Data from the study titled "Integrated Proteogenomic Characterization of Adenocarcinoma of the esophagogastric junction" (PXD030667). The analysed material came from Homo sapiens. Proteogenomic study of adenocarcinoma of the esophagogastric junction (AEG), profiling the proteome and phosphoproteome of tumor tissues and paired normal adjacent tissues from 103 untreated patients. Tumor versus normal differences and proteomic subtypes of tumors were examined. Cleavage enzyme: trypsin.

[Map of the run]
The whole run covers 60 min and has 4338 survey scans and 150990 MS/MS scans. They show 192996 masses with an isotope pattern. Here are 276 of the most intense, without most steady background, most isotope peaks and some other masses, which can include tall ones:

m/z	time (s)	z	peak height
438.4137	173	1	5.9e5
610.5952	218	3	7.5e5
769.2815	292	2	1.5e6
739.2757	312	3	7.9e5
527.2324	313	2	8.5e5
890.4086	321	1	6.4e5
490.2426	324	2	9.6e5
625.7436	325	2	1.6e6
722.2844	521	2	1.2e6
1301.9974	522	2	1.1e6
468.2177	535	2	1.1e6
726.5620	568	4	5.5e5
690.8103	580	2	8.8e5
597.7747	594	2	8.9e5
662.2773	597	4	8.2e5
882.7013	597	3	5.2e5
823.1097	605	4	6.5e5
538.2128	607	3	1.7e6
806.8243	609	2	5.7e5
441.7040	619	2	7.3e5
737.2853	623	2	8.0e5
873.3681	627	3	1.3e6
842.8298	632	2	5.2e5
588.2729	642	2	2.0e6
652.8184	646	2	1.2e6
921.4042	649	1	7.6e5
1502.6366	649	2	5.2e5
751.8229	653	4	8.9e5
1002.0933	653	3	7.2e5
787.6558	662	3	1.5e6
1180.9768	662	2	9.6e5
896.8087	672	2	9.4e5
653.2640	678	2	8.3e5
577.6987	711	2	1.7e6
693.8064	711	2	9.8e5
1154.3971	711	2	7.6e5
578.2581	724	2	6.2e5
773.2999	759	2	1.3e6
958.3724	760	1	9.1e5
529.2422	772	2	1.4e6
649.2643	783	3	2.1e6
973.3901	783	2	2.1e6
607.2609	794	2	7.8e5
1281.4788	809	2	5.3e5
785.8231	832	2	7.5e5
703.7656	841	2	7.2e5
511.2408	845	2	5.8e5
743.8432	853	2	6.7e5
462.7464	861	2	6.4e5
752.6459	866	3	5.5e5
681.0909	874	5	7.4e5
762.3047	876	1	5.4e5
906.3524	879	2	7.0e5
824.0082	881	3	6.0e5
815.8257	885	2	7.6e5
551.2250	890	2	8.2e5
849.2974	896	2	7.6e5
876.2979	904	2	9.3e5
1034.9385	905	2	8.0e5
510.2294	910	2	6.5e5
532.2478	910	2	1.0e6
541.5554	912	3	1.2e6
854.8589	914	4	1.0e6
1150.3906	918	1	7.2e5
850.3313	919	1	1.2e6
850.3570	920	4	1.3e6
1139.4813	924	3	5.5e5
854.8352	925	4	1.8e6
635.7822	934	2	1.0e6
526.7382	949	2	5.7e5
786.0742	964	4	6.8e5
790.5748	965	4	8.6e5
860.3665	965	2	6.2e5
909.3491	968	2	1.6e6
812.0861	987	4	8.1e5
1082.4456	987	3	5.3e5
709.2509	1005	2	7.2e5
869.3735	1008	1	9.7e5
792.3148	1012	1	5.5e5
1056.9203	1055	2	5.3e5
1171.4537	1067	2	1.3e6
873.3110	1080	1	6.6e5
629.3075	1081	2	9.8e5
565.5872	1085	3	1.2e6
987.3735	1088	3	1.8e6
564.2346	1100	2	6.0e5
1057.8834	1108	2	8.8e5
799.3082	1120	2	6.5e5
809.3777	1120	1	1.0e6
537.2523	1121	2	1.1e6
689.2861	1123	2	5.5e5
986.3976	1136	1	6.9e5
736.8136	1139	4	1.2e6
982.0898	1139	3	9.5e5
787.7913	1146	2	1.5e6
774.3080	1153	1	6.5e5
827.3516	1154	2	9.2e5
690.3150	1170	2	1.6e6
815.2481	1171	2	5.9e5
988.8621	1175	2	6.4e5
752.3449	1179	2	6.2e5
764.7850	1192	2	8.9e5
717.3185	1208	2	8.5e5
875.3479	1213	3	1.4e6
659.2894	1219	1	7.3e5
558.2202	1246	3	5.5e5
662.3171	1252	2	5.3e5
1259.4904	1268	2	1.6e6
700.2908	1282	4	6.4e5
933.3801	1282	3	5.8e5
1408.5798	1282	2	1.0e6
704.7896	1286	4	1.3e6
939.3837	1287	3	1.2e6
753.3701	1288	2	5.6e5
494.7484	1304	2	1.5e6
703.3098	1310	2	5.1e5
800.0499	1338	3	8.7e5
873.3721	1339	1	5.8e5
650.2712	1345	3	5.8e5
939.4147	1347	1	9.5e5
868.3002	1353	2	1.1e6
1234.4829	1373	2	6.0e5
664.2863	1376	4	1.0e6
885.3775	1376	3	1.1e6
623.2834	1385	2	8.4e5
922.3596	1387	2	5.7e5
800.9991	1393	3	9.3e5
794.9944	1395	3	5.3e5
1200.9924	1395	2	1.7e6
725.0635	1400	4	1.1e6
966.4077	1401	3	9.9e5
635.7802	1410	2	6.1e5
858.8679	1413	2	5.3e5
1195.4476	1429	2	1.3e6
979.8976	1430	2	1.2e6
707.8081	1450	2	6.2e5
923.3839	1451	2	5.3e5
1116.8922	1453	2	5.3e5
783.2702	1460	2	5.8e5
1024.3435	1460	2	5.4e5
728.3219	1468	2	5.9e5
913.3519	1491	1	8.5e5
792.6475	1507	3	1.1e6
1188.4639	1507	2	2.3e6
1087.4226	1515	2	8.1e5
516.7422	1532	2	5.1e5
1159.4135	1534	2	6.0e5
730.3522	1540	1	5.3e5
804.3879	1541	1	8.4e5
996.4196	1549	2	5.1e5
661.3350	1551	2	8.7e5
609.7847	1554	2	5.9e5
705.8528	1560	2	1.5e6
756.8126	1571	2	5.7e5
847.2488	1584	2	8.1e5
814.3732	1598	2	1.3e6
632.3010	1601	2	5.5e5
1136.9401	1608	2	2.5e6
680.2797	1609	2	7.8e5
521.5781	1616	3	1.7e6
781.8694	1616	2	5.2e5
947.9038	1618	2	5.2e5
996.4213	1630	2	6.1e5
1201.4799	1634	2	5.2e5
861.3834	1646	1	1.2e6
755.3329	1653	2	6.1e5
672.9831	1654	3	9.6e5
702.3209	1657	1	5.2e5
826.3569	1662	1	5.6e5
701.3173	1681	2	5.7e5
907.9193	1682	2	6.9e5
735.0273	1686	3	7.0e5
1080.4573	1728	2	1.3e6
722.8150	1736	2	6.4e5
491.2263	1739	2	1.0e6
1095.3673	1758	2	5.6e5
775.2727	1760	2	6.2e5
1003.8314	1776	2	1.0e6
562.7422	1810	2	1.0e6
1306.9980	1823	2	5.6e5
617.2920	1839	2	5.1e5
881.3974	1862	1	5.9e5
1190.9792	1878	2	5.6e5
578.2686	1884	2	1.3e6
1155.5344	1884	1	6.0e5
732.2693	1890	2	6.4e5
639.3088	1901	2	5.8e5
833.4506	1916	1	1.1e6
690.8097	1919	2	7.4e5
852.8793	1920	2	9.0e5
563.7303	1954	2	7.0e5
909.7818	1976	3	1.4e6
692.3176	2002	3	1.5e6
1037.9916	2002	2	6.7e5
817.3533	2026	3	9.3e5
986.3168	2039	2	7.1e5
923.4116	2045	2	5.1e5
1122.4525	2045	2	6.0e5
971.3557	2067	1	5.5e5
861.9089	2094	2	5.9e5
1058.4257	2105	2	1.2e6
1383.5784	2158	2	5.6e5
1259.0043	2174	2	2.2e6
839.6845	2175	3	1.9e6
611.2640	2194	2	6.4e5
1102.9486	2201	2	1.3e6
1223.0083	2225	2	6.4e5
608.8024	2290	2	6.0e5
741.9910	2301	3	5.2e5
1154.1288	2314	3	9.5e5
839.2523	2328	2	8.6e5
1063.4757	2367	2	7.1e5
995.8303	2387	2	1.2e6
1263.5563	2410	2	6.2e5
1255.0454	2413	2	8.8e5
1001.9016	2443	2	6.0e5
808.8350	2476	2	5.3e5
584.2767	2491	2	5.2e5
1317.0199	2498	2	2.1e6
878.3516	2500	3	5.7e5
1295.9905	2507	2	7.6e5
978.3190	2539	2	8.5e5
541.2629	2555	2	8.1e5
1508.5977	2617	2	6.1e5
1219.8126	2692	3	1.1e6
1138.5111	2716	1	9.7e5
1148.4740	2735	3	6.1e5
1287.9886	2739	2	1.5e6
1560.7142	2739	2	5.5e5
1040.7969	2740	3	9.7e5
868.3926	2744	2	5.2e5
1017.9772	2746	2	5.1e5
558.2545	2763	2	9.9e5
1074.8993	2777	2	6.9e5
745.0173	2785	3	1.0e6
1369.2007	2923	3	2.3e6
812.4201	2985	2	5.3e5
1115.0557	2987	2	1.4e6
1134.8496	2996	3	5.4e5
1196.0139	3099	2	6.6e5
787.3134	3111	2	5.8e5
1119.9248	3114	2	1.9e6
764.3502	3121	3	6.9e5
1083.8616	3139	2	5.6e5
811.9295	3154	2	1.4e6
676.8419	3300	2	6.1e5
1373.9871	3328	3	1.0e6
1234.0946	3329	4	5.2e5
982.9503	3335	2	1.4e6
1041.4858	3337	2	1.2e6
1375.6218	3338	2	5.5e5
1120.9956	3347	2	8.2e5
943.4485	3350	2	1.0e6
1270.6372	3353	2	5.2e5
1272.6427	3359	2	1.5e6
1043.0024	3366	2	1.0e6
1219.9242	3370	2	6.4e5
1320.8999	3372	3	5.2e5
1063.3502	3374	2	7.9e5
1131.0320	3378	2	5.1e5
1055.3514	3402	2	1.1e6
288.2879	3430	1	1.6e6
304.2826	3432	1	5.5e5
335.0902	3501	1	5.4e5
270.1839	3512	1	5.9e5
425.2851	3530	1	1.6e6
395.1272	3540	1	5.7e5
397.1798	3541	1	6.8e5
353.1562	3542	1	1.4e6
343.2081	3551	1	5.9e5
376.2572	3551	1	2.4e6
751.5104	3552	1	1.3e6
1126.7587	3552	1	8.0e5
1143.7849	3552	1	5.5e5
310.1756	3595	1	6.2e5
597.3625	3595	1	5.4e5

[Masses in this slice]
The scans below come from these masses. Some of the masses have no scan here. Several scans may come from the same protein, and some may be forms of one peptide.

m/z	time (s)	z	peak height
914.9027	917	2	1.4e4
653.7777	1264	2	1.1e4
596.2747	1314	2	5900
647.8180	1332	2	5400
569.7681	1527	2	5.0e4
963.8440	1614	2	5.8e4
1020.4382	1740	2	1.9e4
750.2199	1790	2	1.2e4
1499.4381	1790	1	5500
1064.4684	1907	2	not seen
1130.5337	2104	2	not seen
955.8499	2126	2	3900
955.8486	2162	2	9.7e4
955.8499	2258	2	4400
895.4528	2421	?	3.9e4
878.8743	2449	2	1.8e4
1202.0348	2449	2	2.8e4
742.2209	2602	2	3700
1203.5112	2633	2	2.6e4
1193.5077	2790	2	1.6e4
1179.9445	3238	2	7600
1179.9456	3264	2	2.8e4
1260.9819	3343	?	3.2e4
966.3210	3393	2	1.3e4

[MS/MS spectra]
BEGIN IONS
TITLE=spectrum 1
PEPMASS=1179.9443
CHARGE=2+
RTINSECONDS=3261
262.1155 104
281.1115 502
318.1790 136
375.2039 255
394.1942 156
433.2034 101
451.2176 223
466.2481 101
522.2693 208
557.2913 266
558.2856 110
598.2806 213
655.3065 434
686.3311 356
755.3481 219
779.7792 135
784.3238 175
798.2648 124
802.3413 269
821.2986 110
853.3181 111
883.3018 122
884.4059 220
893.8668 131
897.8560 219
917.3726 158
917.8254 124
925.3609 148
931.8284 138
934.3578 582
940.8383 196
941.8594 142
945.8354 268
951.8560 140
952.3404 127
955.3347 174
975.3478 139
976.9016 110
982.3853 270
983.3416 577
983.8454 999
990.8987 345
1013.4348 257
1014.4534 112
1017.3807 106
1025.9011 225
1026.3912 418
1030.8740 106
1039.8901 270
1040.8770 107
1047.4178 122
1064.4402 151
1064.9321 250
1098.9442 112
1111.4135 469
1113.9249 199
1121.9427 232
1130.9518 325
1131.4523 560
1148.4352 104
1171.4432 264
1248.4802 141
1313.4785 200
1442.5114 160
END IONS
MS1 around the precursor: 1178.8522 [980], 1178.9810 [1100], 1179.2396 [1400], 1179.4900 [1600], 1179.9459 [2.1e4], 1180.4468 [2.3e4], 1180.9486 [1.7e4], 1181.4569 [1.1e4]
Candidates, best first:
1. VEAKEES[Phospho]EESDEDM[Oxidation]GFGLFD [0.99]
Annotation: y2+ = 281.1115, y3+ = 394.1942, y4+ = 451.2176, y5+ = 598.2806, y6+ = 655.3065, y7+ = 802.3413, y8+ = 917.3726, y11+ = 1248.4802, b5+ = 557.2913, b6+ = 686.3311, b7+ = 853.3181, b8+ = 982.3853, b9+ = 1111.4135, b11+ = 1313.4785, b12+ = 1442.5114, b17++ = 983.3416, b18++ = 1039.8901, y4-H2O+ = 433.2034, y7-H2O+ = 784.3238, b7-H3PO4+ = 755.3481, b8-H3PO4+ = 884.4059, b9-H3PO4+ = 1013.4348, b16-H2O++ = 945.8354, b17-H3PO4++ = 934.3578, b18-H3PO4++ = 990.8987, b18-H2O++ = 1030.8740, b19-H3PO4++ = 1064.4402, parent-H3PO4++ = 1130.9518, parent-NH3++ = 1171.4432, GFG internal = 262.1155, FGL internal = 318.1790, GFGL internal = 375.2039, b17++ isotope = 983.8454, parent-H3PO4++ isotope = 1131.4523

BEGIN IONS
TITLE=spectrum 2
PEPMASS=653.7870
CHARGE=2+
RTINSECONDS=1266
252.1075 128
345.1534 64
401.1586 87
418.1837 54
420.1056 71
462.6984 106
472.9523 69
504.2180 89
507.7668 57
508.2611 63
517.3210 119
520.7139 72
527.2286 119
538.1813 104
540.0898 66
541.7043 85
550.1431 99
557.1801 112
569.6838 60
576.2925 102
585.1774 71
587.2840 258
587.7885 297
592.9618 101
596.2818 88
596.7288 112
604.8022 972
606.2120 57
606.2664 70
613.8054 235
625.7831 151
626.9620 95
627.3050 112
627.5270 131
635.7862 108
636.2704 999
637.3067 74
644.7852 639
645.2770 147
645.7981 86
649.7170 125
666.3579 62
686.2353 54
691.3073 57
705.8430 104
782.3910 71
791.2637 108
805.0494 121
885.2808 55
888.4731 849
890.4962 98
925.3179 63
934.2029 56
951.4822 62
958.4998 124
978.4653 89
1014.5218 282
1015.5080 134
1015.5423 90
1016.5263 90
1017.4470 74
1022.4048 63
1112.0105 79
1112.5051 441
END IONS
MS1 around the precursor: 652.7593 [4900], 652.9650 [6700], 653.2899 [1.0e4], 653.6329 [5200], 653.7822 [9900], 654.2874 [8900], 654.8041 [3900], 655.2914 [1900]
Candidates, best first:
1. GHGS[Phospho]PSTSEVLR [0.98]
Annotation: y8+ = 888.4731, y10+ = 1112.5051, b3+ = 252.1075, b8+ = 791.2637, y10-H3PO4+ = 1014.5218, y10-H3PO4++ = 507.7668, y11-H3PO4++ = 576.2925, b5-H3PO4+ = 418.1837, b6-H2O+ = 585.1774, b7-H3PO4+ = 606.2664, b7-H2O+ = 686.2353, parent-H3PO4++ = 604.8022, parent-H2O++ = 644.7852, parent-NH3++ = 645.2770

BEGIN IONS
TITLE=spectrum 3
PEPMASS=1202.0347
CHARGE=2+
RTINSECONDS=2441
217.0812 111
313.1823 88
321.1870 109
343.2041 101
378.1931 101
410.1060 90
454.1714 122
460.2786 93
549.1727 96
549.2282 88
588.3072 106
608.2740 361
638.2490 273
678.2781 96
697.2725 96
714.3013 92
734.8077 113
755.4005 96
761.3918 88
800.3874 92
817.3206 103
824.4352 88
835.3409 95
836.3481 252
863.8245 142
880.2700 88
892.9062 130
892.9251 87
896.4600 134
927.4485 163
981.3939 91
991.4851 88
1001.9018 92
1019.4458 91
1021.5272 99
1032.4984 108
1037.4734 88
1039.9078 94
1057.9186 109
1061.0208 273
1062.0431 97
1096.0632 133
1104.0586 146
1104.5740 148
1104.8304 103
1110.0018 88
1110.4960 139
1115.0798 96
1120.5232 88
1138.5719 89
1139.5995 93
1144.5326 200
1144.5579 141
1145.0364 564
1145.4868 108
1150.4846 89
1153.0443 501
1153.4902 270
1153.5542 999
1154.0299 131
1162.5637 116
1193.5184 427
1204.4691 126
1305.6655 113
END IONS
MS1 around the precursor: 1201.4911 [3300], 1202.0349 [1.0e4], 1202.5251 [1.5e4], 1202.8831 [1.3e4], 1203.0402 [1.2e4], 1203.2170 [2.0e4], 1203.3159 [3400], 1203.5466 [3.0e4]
Candidates, best first:
1. QNSSDSISSLNSITSHSS[Phospho]IGSSK [0.15]
2. QNSSDSISSLNSITSHS[Phospho]SIGSSK [0.15]
3. QNSSDSISSLNSITS[Phospho]HSSIGSSK [0.10]
4. QNSSDSISSLNSITSHSSIGSS[Phospho]K [0.05]
5. other [0.55]
Annotation (top candidate): y4+ = 378.1931, y17++ = 892.9251, y20++ = 1037.4734, b10+ = 1019.4458, y18-H2O++ = 927.4485, b7-H2O+ = 714.3013, parent-H3PO4++ = 1153.0443, parent-NH3++ = 1193.5184, parent-H3PO4++ isotope = 1153.5542

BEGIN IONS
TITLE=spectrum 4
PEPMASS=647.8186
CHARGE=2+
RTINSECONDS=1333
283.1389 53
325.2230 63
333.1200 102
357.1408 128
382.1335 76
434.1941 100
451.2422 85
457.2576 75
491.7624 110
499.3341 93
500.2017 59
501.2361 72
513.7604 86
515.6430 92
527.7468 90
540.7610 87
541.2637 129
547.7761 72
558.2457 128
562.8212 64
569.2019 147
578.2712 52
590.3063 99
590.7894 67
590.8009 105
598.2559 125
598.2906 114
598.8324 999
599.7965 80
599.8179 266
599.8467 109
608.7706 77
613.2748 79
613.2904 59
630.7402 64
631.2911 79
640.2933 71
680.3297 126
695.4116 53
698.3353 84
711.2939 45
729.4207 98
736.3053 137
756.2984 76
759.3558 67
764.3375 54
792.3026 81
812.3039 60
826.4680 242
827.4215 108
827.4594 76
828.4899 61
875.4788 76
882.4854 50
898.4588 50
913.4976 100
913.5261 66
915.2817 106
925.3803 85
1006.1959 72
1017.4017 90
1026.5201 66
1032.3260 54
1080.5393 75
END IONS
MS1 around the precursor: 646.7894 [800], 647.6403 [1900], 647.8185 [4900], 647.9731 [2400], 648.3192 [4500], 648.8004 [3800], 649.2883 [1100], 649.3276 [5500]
Candidates, best first:
1. TLS[Phospho]SPTEPVKR [0.90]
2. T[Phospho]LSSPTEPVKR [0.05]
Annotation (top candidate): y4+ = 499.3341, y6+ = 729.4207, y7+ = 826.4680, y8+ = 913.4976, y8++ = 457.2576, y9++ = 540.7610, b3+ = 382.1335, y9-H3PO4++ = 491.7624, b7-H3PO4+ = 698.3353, parent-H3PO4++ = 598.8324, PVK internal = 325.2230

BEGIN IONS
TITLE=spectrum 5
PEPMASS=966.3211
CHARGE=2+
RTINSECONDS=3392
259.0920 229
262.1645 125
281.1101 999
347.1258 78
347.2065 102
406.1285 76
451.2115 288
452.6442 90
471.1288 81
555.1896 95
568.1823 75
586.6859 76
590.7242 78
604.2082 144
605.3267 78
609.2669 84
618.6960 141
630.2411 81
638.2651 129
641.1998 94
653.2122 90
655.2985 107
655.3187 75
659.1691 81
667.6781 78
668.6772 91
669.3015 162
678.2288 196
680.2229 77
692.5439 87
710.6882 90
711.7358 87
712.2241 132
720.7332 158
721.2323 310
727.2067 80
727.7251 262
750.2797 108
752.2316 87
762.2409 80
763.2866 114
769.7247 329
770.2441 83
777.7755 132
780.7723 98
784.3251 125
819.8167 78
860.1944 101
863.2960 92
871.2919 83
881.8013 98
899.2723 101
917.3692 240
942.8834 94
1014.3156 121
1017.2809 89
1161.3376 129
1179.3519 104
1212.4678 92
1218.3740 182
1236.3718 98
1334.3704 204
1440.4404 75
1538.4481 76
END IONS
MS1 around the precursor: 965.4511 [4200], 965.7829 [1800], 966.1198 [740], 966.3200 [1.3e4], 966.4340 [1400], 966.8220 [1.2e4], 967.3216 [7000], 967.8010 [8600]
Against scan 1, the neutral mass is about 427.25 Da lighter. Recurring here: that scan's y2+, y4+, y6+ and y8+. Moved by the same mass: that scan's b6+ to 259.0920 (b2+ here).
Candidates, best first:
1. EESEES[Phospho]DEDM[Oxidation]GFGLFD [0.95]
Annotation: y2+ = 281.1101, y4+ = 451.2115, y6+ = 655.3187, y8+ = 917.3692, b2+ = 259.0920, b5+ = 604.2082, b11+ = 1334.3704, b13+ = 1538.4481, y7-H2O+ = 784.3251, b10-H3PO4+ = 1179.3519, b11-H3PO4+ = 1236.3718

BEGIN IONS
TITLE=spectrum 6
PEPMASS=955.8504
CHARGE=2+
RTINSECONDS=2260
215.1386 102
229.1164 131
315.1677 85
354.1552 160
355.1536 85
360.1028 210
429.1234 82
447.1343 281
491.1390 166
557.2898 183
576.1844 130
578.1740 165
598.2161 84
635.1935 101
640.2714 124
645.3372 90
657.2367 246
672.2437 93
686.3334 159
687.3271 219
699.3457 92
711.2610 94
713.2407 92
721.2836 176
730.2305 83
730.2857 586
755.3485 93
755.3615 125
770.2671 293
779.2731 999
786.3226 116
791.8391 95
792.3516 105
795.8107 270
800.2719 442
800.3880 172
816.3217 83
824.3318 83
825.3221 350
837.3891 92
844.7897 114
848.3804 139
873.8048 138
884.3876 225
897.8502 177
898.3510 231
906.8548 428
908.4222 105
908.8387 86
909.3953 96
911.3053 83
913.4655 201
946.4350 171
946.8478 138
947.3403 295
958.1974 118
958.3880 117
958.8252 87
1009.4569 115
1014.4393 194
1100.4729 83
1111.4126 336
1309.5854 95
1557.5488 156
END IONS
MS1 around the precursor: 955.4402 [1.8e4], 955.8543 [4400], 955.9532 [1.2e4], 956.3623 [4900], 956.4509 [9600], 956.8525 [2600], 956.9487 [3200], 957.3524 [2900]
Against scan 1, the neutral mass is about 448.19 Da lighter. Shared peaks include scan 1's b5+, b6+ and b9+.
Candidates, best first:
1. VEAKEES[Phospho]EESDEDMGF [0.99]
Annotation: y5+ = 598.2161, y6+ = 713.2407, y7+ = 800.2719, b2+ = 229.1164, b5+ = 557.2898, b6+ = 686.3334, b9+ = 1111.4126, b11++ = 657.2367, b13+ = 1557.5488, b13++ = 779.2731, b14++ = 844.7897, y8-H2O+ = 911.3053, b7-H3PO4+ = 755.3615, b8-H3PO4+ = 884.3876, b10-H3PO4+ = 1100.4729, b13-H3PO4++ = 730.2857, b13-H2O++ = 770.2671, b14-H3PO4++ = 795.8107, parent-H3PO4++ = 906.8548, parent-H2O++ = 946.8478, parent-NH3++ = 947.3403, DED internal = 360.1028, SDED internal = 447.1343, DEDM internal = 491.1390

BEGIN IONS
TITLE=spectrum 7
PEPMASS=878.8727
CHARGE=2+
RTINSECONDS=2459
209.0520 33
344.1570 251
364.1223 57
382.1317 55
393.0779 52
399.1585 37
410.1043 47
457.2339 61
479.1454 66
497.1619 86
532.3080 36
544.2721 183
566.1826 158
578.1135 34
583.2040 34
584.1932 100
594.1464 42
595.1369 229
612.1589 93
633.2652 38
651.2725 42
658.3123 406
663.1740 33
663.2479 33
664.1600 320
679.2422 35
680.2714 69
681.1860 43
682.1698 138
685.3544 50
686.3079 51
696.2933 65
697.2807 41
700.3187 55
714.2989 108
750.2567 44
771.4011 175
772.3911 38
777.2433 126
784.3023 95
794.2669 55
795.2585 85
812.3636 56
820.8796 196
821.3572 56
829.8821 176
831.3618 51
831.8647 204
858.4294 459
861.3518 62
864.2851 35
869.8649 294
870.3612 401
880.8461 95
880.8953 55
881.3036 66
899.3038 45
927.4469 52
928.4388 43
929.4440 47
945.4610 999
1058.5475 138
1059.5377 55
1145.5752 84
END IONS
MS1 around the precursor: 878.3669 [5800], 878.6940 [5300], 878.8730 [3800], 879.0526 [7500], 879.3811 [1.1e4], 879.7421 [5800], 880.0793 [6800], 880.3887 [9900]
Candidates, best first:
1. QNS[Phospho]SDSISSLNSITSH [0.99]
Annotation: y3+ = 344.1570, y4+ = 457.2339, y5+ = 544.2721, y6+ = 658.3123, y7+ = 771.4011, y8+ = 858.4294, y9+ = 945.4610, y10+ = 1058.5475, y11+ = 1145.5752, b3+ = 410.1043, b5+ = 612.1589, b8+ = 899.3038, y9-H2O+ = 927.4469, y9-NH3+ = 928.4388, b3-NH3+ = 393.0779, b4-H3PO4+ = 399.1585, b5-H2O+ = 594.1464, b5-NH3+ = 595.1369, b6-H2O+ = 681.1860, b6-NH3+ = 682.1698, b7-H3PO4+ = 714.2989, b7-H2O+ = 794.2669, b7-NH3+ = 795.2585, b8-H2O+ = 881.3036, parent-H3PO4++ = 829.8821, parent-H2O++ = 869.8649, parent-NH3++ = 870.3612, y9-NH3+ isotope = 929.4440

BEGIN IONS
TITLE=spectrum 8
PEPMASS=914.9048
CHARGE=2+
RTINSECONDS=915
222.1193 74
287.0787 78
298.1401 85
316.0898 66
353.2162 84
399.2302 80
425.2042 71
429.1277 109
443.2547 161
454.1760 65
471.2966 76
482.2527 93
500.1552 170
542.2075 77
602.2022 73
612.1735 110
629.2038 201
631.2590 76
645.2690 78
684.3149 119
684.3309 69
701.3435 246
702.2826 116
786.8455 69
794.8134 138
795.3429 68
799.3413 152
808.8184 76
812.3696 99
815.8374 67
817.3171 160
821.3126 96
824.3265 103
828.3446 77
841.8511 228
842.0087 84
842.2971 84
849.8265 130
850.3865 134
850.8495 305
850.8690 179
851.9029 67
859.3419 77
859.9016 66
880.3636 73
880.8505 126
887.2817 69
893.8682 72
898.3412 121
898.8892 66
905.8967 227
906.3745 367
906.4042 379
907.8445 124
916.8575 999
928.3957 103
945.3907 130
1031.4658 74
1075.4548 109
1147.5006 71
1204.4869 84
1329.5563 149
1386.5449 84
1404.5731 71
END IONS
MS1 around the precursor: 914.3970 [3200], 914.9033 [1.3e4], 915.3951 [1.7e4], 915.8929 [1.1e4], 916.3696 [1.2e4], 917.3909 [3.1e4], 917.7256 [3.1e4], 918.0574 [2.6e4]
Candidates, best first:
1. QY[Phospho]QEEIQELNEVAR [0.60]
2. other [0.40]
Annotation: y13++ = 850.8690, b3+ = 500.1552, b4+ = 629.2038, b4-NH3+ = 612.1735, parent-H2O++ = 905.8967, parent-NH3++ = 906.4042

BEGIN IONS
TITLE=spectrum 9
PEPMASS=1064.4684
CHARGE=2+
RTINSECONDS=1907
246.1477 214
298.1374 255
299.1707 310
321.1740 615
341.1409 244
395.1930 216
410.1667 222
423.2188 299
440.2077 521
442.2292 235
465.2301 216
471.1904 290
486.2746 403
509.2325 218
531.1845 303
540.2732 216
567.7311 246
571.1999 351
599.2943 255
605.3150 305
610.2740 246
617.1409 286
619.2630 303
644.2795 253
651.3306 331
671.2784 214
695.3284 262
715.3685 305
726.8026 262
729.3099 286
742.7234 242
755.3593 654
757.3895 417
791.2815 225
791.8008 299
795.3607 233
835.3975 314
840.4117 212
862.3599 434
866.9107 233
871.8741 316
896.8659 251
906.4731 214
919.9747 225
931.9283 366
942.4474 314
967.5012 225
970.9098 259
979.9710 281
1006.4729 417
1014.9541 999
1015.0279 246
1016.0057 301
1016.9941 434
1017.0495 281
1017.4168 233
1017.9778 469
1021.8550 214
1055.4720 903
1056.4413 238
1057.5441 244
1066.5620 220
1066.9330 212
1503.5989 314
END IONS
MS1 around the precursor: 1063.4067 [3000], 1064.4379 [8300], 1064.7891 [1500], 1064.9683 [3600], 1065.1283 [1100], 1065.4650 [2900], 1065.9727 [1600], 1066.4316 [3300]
Candidates, best first:
1. APEAAVSEDGKS[Phospho]DDELLSSK [0.75]
2. APEAAVS[Phospho]EDGKSDDELLSSK [0.10]
3. other [0.15]
Annotation (top candidate): y3+ = 321.1740, b3+ = 298.1374, b5+ = 440.2077, b8+ = 755.3593, y16-NH3++ = 871.8741, y17-H3PO4++ = 866.9107, y19-H3PO4++ = 979.9710, b19-H3PO4++ = 942.4474, parent-H2O++ = 1055.4720

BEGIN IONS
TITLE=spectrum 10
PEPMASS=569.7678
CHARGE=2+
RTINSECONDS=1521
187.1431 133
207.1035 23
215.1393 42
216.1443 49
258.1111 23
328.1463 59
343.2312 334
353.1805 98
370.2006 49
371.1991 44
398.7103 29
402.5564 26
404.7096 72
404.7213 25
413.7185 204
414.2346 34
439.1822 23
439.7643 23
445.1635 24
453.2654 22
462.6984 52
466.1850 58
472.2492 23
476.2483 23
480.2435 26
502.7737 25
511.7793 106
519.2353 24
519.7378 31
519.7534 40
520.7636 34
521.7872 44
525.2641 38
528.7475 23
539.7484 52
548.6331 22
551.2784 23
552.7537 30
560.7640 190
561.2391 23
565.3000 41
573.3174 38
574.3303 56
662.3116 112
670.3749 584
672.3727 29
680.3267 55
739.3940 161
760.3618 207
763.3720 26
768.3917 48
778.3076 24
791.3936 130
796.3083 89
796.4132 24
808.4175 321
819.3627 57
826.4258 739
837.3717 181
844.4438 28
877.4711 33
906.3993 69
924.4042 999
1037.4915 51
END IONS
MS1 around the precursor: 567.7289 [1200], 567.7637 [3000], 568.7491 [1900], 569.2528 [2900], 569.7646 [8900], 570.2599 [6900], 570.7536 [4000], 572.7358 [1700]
Compared with scan 4, the neutral mass is about 156.10 Da lighter. Shifted by that mass, divided by the ion's charge: scan 4's y4+ to 343.2312 (y3+ here), y6+ to 573.3174 (y5+ here), y7+ to 670.3749 (y6+ here), y9++ to 462.6984 (y8++ here).
Candidates, best first:
1. TLSS[Phospho]PTEPVK [0.99]
Annotation: y3+ = 343.2312, y5+ = 573.3174, y6+ = 670.3749, y7+ = 837.3717, y8+ = 924.4042, y8++ = 462.6984, y9+ = 1037.4915, b2+ = 215.1393, b7+ = 796.3083, y7-H3PO4+ = 739.3940, y7-H2O+ = 819.3627, y7-H3PO4++ = 370.2006, y8-H3PO4+ = 826.4258, y8-H2O+ = 906.3993, y8-H3PO4++ = 413.7185, b4-H3PO4+ = 371.1991, b7-H2O+ = 778.3076, a2+ = 187.1431, parent-H2O++ = 560.7640, PTE internal = 328.1463

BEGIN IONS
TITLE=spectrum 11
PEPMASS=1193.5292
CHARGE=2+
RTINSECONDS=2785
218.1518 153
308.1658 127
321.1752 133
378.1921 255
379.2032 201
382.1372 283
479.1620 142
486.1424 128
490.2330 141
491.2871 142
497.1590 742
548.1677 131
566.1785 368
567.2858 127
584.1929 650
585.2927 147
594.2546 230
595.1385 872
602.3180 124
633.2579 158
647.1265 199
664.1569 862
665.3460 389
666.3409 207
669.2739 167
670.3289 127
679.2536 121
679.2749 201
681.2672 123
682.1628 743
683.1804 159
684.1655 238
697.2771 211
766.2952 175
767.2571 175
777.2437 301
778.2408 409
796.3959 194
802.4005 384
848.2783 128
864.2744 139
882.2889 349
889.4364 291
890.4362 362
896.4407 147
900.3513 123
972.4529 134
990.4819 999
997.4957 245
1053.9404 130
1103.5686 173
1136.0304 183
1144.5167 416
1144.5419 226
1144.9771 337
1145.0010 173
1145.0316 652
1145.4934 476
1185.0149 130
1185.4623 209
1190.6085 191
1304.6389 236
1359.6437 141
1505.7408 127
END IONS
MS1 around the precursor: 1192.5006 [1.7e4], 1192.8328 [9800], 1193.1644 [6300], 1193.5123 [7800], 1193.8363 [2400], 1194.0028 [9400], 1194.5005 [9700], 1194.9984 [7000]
Candidates, best first:
1. [Gln->pyro-Glu]-QNS[Phospho]SDSISSLNSITSHSSIGSSK [0.60]
2. [Gln->pyro-Glu]-QNSS[Phospho]DSISSLNSITSHSSIGSSK [0.35]
Annotation (top candidate): y3+ = 321.1752, y4+ = 378.1921, y5+ = 491.2871, y7+ = 665.3460, y8+ = 802.4005, y9+ = 889.4364, y10+ = 990.4819, y11+ = 1103.5686, y12+ = 1190.6085, y13+ = 1304.6389, y16++ = 796.3959, y18++ = 896.4407, y20++ = 997.4957, b5+ = 595.1385, b6+ = 682.1628, b8+ = 882.2889, b4-H3PO4+ = 382.1372, b5-H3PO4+ = 497.1590, b6-H3PO4+ = 584.1929, b6-H2O+ = 664.1569, b7-H3PO4+ = 697.2771, b7-H2O+ = 777.2437, b7-NH3+ = 778.2408, b8-H2O+ = 864.2744, parent-H3PO4++ = 1144.5419, parent-NH3++ = 1185.0149

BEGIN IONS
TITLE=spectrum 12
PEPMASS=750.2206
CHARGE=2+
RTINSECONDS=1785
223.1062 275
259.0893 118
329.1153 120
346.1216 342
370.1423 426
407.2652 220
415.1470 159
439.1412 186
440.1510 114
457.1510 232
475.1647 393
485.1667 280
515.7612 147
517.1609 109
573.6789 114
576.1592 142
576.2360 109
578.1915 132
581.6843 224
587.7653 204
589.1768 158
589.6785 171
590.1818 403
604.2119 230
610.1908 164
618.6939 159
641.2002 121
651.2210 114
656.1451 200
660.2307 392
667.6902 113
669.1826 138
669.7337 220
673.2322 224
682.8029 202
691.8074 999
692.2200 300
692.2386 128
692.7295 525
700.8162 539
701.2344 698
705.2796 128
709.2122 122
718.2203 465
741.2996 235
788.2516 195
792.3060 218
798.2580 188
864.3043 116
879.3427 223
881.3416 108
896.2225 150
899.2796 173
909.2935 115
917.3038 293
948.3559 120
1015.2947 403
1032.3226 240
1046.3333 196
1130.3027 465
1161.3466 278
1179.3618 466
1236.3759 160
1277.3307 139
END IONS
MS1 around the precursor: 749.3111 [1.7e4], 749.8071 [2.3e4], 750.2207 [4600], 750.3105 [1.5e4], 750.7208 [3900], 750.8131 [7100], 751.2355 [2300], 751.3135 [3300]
Against scan 5, the neutral mass is about 432.20 Da lighter. Shared peaks include scan 5's b2+ and b5+. Shifted by that mass: that scan's y8+ to 485.1667 (y4+ here).
Candidates, best first:
1. EESEES[Phospho]DEDM[Oxidation]GF [0.99]
Annotation: y2+ = 223.1062, y3+ = 370.1423, y4+ = 485.1667, y7+ = 896.2225, b2+ = 259.0893, b3+ = 346.1216, b4+ = 475.1647, b5+ = 604.2119, b8+ = 1015.2947, b9+ = 1130.3027, b10+ = 1277.3307, y7-H3PO4+ = 798.2580, b4-H2O+ = 457.1510, b6-H3PO4+ = 673.2322, b7-H3PO4+ = 788.2516, b8-H3PO4+ = 917.3038, b9-H3PO4+ = 1032.3226, b10-H3PO4+ = 1179.3618, b11-H3PO4+ = 1236.3759, parent-H3PO4++ = 701.2344, parent-CH4SO++ = 718.2203

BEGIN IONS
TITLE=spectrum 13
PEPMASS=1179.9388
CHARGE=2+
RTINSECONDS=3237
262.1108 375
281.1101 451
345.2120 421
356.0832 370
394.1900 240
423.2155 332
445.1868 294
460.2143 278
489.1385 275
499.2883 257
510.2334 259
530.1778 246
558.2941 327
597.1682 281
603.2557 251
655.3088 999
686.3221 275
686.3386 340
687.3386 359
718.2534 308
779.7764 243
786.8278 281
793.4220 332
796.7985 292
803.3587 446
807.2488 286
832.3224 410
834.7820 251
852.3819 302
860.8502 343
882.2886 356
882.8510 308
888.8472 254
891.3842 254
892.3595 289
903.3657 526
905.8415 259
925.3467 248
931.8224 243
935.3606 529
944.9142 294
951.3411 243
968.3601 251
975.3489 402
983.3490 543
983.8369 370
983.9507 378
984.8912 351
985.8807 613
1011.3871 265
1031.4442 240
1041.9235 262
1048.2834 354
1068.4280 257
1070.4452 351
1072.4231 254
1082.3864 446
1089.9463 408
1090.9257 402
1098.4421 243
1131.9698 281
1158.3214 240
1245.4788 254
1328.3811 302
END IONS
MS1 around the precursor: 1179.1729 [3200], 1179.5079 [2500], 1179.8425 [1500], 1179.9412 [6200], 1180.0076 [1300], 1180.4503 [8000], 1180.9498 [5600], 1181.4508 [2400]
Same precursor as scan 1 and at about the same time. A modification may sit on another residue here, which would move the fragments between the two sites. Shared peaks include scan 1's b6+, b17++, y2+, y3+ and y6+.
Candidates, best first:
1. VEAKEESEES[Phospho]DEDM[Oxidation]GFGLFD [0.85]
2. other [0.15]
Annotation: y2+ = 281.1101, y3+ = 394.1900, y6+ = 655.3088, b6+ = 686.3386, b9+ = 1031.4442, b17++ = 983.3490, b15-H3PO4++ = 832.3224, b16-H3PO4++ = 905.8415

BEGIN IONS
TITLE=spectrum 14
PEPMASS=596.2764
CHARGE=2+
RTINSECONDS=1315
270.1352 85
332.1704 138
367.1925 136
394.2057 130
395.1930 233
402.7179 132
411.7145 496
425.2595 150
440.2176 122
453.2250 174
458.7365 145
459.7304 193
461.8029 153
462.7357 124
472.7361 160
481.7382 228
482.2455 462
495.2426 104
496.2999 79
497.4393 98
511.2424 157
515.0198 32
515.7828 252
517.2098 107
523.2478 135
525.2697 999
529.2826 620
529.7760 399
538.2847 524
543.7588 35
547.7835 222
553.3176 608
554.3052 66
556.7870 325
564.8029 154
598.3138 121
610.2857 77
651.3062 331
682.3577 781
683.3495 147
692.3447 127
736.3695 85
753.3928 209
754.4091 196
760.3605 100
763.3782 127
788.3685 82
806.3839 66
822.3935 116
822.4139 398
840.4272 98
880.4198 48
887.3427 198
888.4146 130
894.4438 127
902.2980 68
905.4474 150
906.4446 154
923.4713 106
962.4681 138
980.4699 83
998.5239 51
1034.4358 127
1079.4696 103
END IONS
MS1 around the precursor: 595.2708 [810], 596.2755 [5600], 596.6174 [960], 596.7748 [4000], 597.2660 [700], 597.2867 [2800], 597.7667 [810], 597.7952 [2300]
Candidates, best first:
1. LGTS[Phospho]AEGAHLR [0.80]
2. LGT[Phospho]SAEGAHLR [0.20]
Annotation (top candidate): y3+ = 425.2595, y4+ = 496.2999, y5+ = 553.3176, y6+ = 682.3577, y7+ = 753.3928, y7-NH3+ = 736.3695, y8-H3PO4+ = 822.4139, y8-H3PO4++ = 411.7145, y9-H3PO4+ = 923.4713, b9-H3PO4+ = 806.3839

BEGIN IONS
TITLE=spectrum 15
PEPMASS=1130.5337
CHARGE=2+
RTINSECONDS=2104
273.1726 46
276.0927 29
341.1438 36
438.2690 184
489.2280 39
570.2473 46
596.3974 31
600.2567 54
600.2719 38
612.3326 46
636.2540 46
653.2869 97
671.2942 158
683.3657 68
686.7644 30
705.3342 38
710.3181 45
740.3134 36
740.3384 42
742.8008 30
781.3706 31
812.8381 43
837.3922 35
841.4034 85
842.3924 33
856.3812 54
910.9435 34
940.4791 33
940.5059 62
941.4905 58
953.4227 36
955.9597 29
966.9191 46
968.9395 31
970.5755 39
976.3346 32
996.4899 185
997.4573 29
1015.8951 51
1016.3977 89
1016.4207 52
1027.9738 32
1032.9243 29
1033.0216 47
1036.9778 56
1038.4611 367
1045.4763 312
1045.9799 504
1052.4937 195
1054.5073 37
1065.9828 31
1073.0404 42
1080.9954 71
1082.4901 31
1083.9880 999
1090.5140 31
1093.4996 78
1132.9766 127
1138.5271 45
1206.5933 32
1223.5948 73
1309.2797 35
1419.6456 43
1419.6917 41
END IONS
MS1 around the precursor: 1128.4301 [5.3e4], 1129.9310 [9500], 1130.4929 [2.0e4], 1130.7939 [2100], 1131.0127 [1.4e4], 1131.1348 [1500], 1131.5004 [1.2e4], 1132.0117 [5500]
Candidates, best first:
1. VAPGPSSGSTPGQVPGSSALSS[Phospho]PR [0.50]
2. VAPGPSSGSTPGQVPGSSALS[Phospho]SPR [0.10]
3. other [0.40]
Annotation (top candidate): y6+ = 710.3181, y10+ = 1038.4611, y14+ = 1419.6456, y22++ = 1045.4763, y23++ = 1080.9954, b10+ = 841.4034, y10-H3PO4+ = 940.4791, y13-NH3++ = 653.2869, y22-H3PO4++ = 996.4899, y22-NH3++ = 1036.9778, y22++ isotope = 1045.9799

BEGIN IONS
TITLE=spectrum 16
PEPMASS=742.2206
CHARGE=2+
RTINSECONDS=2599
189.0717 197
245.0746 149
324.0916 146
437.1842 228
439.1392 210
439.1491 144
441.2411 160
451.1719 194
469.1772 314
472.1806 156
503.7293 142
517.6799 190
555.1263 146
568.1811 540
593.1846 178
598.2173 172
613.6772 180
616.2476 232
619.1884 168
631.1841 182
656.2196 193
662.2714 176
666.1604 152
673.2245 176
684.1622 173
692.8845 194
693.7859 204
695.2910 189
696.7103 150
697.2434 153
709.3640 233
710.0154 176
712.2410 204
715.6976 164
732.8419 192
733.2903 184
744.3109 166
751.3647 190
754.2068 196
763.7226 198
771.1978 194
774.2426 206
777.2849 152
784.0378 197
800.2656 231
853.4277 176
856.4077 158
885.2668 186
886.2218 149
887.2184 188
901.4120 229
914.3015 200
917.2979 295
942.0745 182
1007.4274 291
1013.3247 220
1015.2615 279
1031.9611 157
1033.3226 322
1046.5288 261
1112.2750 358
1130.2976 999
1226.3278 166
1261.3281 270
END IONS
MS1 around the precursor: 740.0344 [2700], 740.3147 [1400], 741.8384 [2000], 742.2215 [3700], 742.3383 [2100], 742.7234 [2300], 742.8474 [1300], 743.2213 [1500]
Against scan 6, this peptide measures about 427.26 Da lighter. Recurring here: that scan's y7+. Moved by the same mass: that scan's b9+ to 684.1622 (b5+ here), b13+ to 1130.2976 (b9+ here).
Candidates, best first:
1. EES[Phospho]EESDEDMGF [0.98]
Annotation: y7+ = 800.2656, b4+ = 555.1263, b5+ = 684.1622, b6+ = 771.1978, b7+ = 886.2218, b8+ = 1015.2615, b9+ = 1130.2976, b10+ = 1261.3281, b5-H2O+ = 666.1604, b6-H3PO4+ = 673.2245, b8-H3PO4+ = 917.2979, b9-H2O+ = 1112.2750

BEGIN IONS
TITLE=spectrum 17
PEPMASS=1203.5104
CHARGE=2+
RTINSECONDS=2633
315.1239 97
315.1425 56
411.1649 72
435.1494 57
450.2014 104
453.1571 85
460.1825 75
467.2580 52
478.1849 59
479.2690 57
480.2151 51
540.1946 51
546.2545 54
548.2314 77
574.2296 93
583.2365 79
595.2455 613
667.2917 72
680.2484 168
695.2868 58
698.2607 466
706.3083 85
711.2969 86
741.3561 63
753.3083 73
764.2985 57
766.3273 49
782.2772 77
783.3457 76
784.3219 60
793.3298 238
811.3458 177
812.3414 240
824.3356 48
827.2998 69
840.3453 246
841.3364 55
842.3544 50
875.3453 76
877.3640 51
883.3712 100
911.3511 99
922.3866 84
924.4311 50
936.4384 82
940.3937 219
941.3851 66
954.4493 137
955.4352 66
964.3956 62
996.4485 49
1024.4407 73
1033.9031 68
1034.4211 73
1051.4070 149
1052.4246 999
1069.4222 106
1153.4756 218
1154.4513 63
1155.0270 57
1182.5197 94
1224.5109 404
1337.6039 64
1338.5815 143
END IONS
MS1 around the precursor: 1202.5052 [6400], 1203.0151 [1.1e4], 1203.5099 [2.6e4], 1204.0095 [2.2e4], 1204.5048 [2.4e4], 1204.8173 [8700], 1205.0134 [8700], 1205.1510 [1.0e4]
Candidates, best first:
1. SASSYSDIEEIATPDSSAPSS[Phospho]PK [0.95]
Annotation: y3+ = 411.1649, y5+ = 595.2455, y7+ = 753.3083, y8+ = 840.3453, y10+ = 1052.4246, y11+ = 1153.4756, y12+ = 1224.5109, y13+ = 1337.6039, b6+ = 583.2365, b7+ = 698.2607, b8+ = 811.3458, b9+ = 940.3937, b10+ = 1069.4222, b11+ = 1182.5197, y10-H3PO4+ = 954.4493, y10-H2O+ = 1034.4211, b4-H2O+ = 315.1239, b5-H2O+ = 478.1849, b7-H2O+ = 680.2484, b8-H2O+ = 793.3298, b9-H2O+ = 922.3866, b10-H2O+ = 1051.4070, a8+ = 783.3457, SYSD internal = 453.1571

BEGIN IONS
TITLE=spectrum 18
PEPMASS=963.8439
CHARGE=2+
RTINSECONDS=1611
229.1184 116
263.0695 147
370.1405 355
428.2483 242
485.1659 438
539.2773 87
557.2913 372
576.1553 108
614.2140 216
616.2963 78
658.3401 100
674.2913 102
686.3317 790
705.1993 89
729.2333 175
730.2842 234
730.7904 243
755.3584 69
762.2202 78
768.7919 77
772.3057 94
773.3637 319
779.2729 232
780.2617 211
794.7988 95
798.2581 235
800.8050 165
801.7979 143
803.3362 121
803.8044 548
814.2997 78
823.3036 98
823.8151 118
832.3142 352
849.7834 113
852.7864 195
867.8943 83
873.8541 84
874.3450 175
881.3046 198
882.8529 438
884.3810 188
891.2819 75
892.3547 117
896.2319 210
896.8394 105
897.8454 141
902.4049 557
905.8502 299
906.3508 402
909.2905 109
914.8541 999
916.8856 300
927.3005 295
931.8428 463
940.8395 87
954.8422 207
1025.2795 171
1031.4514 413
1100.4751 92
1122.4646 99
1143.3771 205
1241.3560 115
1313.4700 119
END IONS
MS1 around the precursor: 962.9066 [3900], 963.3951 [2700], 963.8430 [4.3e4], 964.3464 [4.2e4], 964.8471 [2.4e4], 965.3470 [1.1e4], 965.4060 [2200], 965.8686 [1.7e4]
Relative to scan 6, this peptide measures about 15.99 Da heavier. Shared peaks include that scan's b2+, b5+, b6+ and b13++. Shifted by that mass, divided by the ion's charge: scan 6's b14++ to 852.7864, y5+ to 614.2140, y6+ to 729.2333.
Candidates, best first:
1. VEAKEESEES[Phospho]DEDM[Oxidation]GF [0.99]
Annotation: y3+ = 370.1405, y4+ = 485.1659, y5+ = 614.2140, y6+ = 729.2333, y7+ = 896.2319, y8+ = 1025.2795, y10+ = 1241.3560, y14++ = 849.7834, b2+ = 229.1184, b4+ = 428.2483, b5+ = 557.2913, b6+ = 686.3317, b7+ = 773.3637, b8+ = 902.4049, b9+ = 1031.4514, b11+ = 1313.4700, b13++ = 779.2729, b14++ = 852.7864, b15++ = 881.3046, y7-H3PO4+ = 798.2581, y8-H3PO4+ = 927.3005, y10-H3PO4+ = 1143.3771, y14-H3PO4++ = 800.8050, b5-H2O+ = 539.2773, b7-H2O+ = 755.3584, b8-H2O+ = 884.3810, b10-H3PO4+ = 1100.4751, b13-H3PO4++ = 730.2842, b14-H3PO4++ = 803.8044, b15-H3PO4++ = 832.3142, a6+ = 658.3401, parent-H3PO4++ = 914.8541, parent-CH4SO++ = 931.8428, parent-H2O++ = 954.8422, DM[Oxidation] internal = 263.0695, b13-H3PO4++ isotope = 730.7904

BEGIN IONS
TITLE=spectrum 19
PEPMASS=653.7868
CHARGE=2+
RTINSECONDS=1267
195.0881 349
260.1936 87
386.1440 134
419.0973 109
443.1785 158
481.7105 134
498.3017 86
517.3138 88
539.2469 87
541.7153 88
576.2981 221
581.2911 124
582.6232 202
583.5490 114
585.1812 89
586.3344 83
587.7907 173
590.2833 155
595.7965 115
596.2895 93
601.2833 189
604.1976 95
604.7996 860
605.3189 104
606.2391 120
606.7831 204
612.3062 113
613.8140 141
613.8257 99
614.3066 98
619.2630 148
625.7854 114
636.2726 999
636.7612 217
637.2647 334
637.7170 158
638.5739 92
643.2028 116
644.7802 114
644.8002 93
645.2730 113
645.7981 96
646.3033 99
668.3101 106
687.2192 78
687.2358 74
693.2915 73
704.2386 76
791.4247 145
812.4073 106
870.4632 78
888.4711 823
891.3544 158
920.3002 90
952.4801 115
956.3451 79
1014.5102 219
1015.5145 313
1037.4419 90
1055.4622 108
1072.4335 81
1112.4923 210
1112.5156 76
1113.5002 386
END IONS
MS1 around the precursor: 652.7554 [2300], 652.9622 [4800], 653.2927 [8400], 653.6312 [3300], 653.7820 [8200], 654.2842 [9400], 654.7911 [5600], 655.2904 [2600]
Candidates, best first:
1. GHGS[Phospho]PSTSEVLR [0.99]
Annotation: y7+ = 791.4247, y8+ = 888.4711, y9+ = 1055.4622, y10+ = 1112.4923, b2+ = 195.0881, b4+ = 419.0973, b7+ = 704.2386, b9+ = 920.3002, y4-H2O+ = 498.3017, y8-H2O+ = 870.4632, y9-H2O+ = 1037.4419, y10-H3PO4+ = 1014.5102, y11-H3PO4++ = 576.2981, b6-H2O+ = 585.1812, b8-H3PO4+ = 693.2915, parent-H3PO4++ = 604.7996, parent-H2O++ = 644.7802, parent-NH3++ = 645.2730, PSTSEV internal = 601.2833

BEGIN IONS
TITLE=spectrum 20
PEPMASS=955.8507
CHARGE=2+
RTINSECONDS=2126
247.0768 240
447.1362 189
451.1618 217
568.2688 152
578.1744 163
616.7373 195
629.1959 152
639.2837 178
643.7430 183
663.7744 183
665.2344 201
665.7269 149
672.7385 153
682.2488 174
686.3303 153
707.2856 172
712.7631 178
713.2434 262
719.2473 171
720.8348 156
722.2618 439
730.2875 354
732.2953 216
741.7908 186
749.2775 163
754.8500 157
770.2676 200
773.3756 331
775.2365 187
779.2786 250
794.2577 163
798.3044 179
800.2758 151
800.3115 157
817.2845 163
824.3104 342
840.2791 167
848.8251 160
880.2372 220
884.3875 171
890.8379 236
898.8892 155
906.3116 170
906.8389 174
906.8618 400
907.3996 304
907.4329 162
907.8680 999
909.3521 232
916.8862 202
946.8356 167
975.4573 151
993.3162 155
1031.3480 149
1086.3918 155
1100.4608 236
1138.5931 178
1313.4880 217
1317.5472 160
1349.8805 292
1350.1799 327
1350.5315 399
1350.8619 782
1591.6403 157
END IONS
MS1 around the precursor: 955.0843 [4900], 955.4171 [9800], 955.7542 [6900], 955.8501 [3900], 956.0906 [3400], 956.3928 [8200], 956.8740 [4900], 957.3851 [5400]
The same precursor as scan 6, but 2 min earlier. The peaks in common include scan 6's b6+, b13++, y6+ and y7+.
Candidates, best first:
1. VEAKEES[Phospho]EESDEDMGF [0.90]
2. VEAKEESEES[Phospho]DEDMGF [0.05]
Annotation (top candidate): y6+ = 713.2434, y7+ = 800.2758, y15++ = 906.3116, b6+ = 686.3303, b11+ = 1313.4880, b13++ = 779.2786, y4-H2O+ = 451.1618, b8-H3PO4+ = 884.3875, b10-H3PO4+ = 1100.4608, b12-H2O++ = 712.7631, b13-H3PO4++ = 730.2875, b13-H2O++ = 770.2676, b15-H3PO4++ = 824.3104, parent-H3PO4++ = 906.8618, parent-H2O++ = 946.8356, SDED internal = 447.1362

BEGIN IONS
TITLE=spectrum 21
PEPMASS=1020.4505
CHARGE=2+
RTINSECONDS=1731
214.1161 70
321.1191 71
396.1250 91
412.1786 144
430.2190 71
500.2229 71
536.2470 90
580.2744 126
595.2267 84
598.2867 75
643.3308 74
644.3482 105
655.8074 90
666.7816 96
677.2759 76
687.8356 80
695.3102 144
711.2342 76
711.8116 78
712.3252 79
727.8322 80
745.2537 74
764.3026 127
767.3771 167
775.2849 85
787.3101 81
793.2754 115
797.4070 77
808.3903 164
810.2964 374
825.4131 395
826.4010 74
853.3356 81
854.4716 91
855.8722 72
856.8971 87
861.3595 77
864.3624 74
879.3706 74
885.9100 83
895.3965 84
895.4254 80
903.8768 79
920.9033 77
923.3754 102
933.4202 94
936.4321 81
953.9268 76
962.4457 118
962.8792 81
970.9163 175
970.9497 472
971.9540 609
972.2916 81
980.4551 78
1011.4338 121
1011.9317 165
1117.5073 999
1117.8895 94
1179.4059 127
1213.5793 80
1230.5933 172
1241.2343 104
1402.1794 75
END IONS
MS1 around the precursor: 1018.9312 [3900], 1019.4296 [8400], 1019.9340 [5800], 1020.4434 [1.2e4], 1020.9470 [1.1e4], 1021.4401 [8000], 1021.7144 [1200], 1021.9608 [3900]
Candidates, best first:
1. VNSNS[Phospho]LDLPSSSDTTHASK [0.50]
2. VNS[Phospho]NSLDLPSSSDTTHASK [0.40]
Annotation (top candidate): y6+ = 644.3482, y9+ = 933.4202, y11+ = 1117.5073, y12+ = 1230.5933, y18++ = 970.9163, b2+ = 214.1161, b7+ = 810.2964, b8+ = 923.3754, b17++ = 903.8768, y12-NH3+ = 1213.5793, y16-H2O++ = 861.3595, b6-H2O+ = 677.2759, b7-H3PO4+ = 712.3252, b7-NH3+ = 793.2754, b8-H3PO4+ = 825.4131, parent-H2O++ = 1011.4338, parent-NH3++ = 1011.9317

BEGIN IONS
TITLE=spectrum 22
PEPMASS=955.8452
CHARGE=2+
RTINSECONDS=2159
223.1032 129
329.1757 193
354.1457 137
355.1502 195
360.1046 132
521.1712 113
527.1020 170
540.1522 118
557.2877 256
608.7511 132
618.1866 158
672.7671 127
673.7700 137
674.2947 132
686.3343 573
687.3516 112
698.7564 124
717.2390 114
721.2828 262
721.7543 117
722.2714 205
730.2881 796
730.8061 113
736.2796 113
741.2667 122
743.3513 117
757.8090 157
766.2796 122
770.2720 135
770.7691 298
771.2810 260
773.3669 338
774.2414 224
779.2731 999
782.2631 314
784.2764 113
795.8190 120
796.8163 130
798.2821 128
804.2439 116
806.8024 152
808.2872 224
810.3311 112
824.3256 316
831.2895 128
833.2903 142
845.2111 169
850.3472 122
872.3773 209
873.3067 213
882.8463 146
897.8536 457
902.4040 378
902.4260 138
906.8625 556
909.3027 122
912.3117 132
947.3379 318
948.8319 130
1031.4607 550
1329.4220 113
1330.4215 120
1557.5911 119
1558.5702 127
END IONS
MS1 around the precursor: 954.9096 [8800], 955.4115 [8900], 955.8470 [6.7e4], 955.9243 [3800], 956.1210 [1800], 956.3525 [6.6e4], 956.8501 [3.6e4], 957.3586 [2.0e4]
The same precursor as scan 6, but 2 min earlier. A modification may sit on another residue here, which would move the fragments between the two sites. The peaks in common include that scan's b5+, b6+ and b13++.
Candidates, best first:
1. VEAKEESEES[Phospho]DEDMGF [0.99]
Annotation: y2+ = 223.1032, y3+ = 354.1457, b5+ = 557.2877, b6+ = 686.3343, b7+ = 773.3669, b8+ = 902.4040, b9+ = 1031.4607, b12++ = 721.7543, b13++ = 779.2731, b15++ = 873.3067, y7-H3PO4+ = 782.2631, y14-NH3++ = 833.2903, b12-H3PO4++ = 672.7671, b13-H3PO4++ = 730.2881, b13-H2O++ = 770.2720, b13-NH3++ = 770.7691, b14-H3PO4++ = 795.8190, b15-H3PO4++ = 824.3256, parent-H3PO4++ = 906.8625, parent-NH3++ = 947.3379, DED internal = 360.1046, S[Phospho]DED internal = 527.1020

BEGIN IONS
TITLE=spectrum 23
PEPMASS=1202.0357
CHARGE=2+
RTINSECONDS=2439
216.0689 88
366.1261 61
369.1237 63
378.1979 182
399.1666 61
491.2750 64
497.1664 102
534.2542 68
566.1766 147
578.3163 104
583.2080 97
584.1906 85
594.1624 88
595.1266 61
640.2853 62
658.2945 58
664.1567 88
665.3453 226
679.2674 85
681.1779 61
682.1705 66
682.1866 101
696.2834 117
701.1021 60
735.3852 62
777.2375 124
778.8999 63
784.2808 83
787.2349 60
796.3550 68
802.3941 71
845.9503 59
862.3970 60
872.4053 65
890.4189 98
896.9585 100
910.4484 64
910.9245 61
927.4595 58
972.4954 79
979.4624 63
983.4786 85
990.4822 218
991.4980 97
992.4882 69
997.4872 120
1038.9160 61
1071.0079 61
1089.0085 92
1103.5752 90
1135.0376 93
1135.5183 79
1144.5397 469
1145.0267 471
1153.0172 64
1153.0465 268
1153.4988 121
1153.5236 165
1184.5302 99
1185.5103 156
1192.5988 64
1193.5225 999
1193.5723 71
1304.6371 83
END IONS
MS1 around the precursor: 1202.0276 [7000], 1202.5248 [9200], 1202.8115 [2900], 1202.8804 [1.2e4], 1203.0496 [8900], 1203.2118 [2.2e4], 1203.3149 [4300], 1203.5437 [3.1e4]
Against scan 7, this peptide measures about 646.33 Da heavier. Shifted by that mass: that scan's y3+ to 990.4822 (y10+ here), y4+ to 1103.5752 (y11+ here), y6+ to 1304.6371 (y13+ here).
Candidates, best first:
1. QNS[Phospho]SDSISSLNSITSHSSIGSSK [0.80]
2. QNSS[Phospho]DSISSLNSITSHSSIGSSK [0.15]
Annotation (top candidate): y4+ = 378.1979, y5+ = 491.2750, y6+ = 578.3163, y7+ = 665.3453, y8+ = 802.3941, y10+ = 990.4822, y11+ = 1103.5752, y13+ = 1304.6371, y20++ = 997.4872, y9-NH3+ = 872.4053, y22-H3PO4++ = 1089.0085, b4-H3PO4+ = 399.1666, b5-H2O+ = 594.1624, b6-H2O+ = 681.1779, b6-NH3+ = 682.1705, parent-H3PO4++ = 1153.0465, parent-NH3++ = 1193.5225

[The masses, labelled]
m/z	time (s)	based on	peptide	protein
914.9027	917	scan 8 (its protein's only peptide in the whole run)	QY[Phospho]QEEIQELNEVAR (uncertain)	FGFR1OP2, if the peptide is right (rests on one peptide)
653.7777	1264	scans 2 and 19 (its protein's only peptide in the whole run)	GHGS[Phospho]PSTSEVLR	PIGG (rests on one peptide)
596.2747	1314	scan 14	LGTS[Phospho]AEGAHLR (site uncertain)	RAB3GAP1
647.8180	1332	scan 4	TLS[Phospho]SPTEPVKR (site uncertain)	PSMB10
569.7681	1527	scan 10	TLSS[Phospho]PTEPVK	PSMB10
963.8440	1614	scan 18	VEAKEESEES[Phospho]DEDM[Oxidation]GF	RPLP0P6 (or a close relative)
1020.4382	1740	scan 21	VNSNS[Phospho]LDLPSSSDTTHASK (site uncertain)	NAV1
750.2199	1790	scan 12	EESEES[Phospho]DEDM[Oxidation]GF	RPLP0P6 (or a close relative)
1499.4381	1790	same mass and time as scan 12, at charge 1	EESEES[Phospho]DEDM[Oxidation]GF	RPLP0P6 (or a close relative)
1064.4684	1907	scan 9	APEAAVSEDGKS[Phospho]DDELLSSK (site uncertain)	NAV1
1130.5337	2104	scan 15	VAPGPSSGSTPGQVPGSSALSS[Phospho]PR (only a guess)	NAV1, if the peptide is right
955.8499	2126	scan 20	VEAKEES[Phospho]EESDEDMGF (site uncertain)	RPLP0P6 (or a close relative)
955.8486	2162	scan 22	VEAKEESEES[Phospho]DEDMGF	RPLP0P6 (or a close relative)
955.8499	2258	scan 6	VEAKEES[Phospho]EESDEDMGF	RPLP0P6 (or a close relative)
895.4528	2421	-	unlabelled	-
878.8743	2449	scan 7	QNS[Phospho]SDSISSLNSITSH	NAV1
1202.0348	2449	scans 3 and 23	QNS[Phospho]SDSISSLNSITSHSSIGSSK (site uncertain)	NAV1
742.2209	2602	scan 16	EES[Phospho]EESDEDMGF	RPLP0P6 (or a close relative)
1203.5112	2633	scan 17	SASSYSDIEEIATPDSSAPSS[Phospho]PK	NAV1
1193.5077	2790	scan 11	[Gln->pyro-Glu]-QNS[Phospho]SDSISSLNSITSHSSIGSSK (site uncertain)	NAV1
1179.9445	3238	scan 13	VEAKEESEES[Phospho]DEDM[Oxidation]GFGLFD	RPLP0P6 (or a close relative)
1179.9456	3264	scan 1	VEAKEES[Phospho]EESDEDM[Oxidation]GFGLFD	RPLP0P6 (or a close relative)
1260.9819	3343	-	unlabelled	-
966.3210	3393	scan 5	EESEES[Phospho]DEDM[Oxidation]GFGLFD	RPLP0P6 (or a close relative)

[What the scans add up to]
- Scans 1, 5, 6, 12, 13, 16, 18, 20 and 22: 4 peptides of Putative ribosomal protein uL10-like (RPLP0P6, Q8NHW5). These scans cover residues 298-317 of its 317 residues. Each could also come from a close relative.
- Scans 4 and 10: 2 peptides of Proteasome subunit beta type-10 (PSMB10, P40306). These scans cover residues 227-237 of its 273 residues.
- Scans 7, 9, 11, 17, 21 and 23: 5 peptides of Neuron navigator 1 (NAV1, Q8NEY1). These scans cover residues 188-207, 804-822, 1179-1201 and 1233-1255 of its 1877 residues. Scans 3 and 15 may belong here too.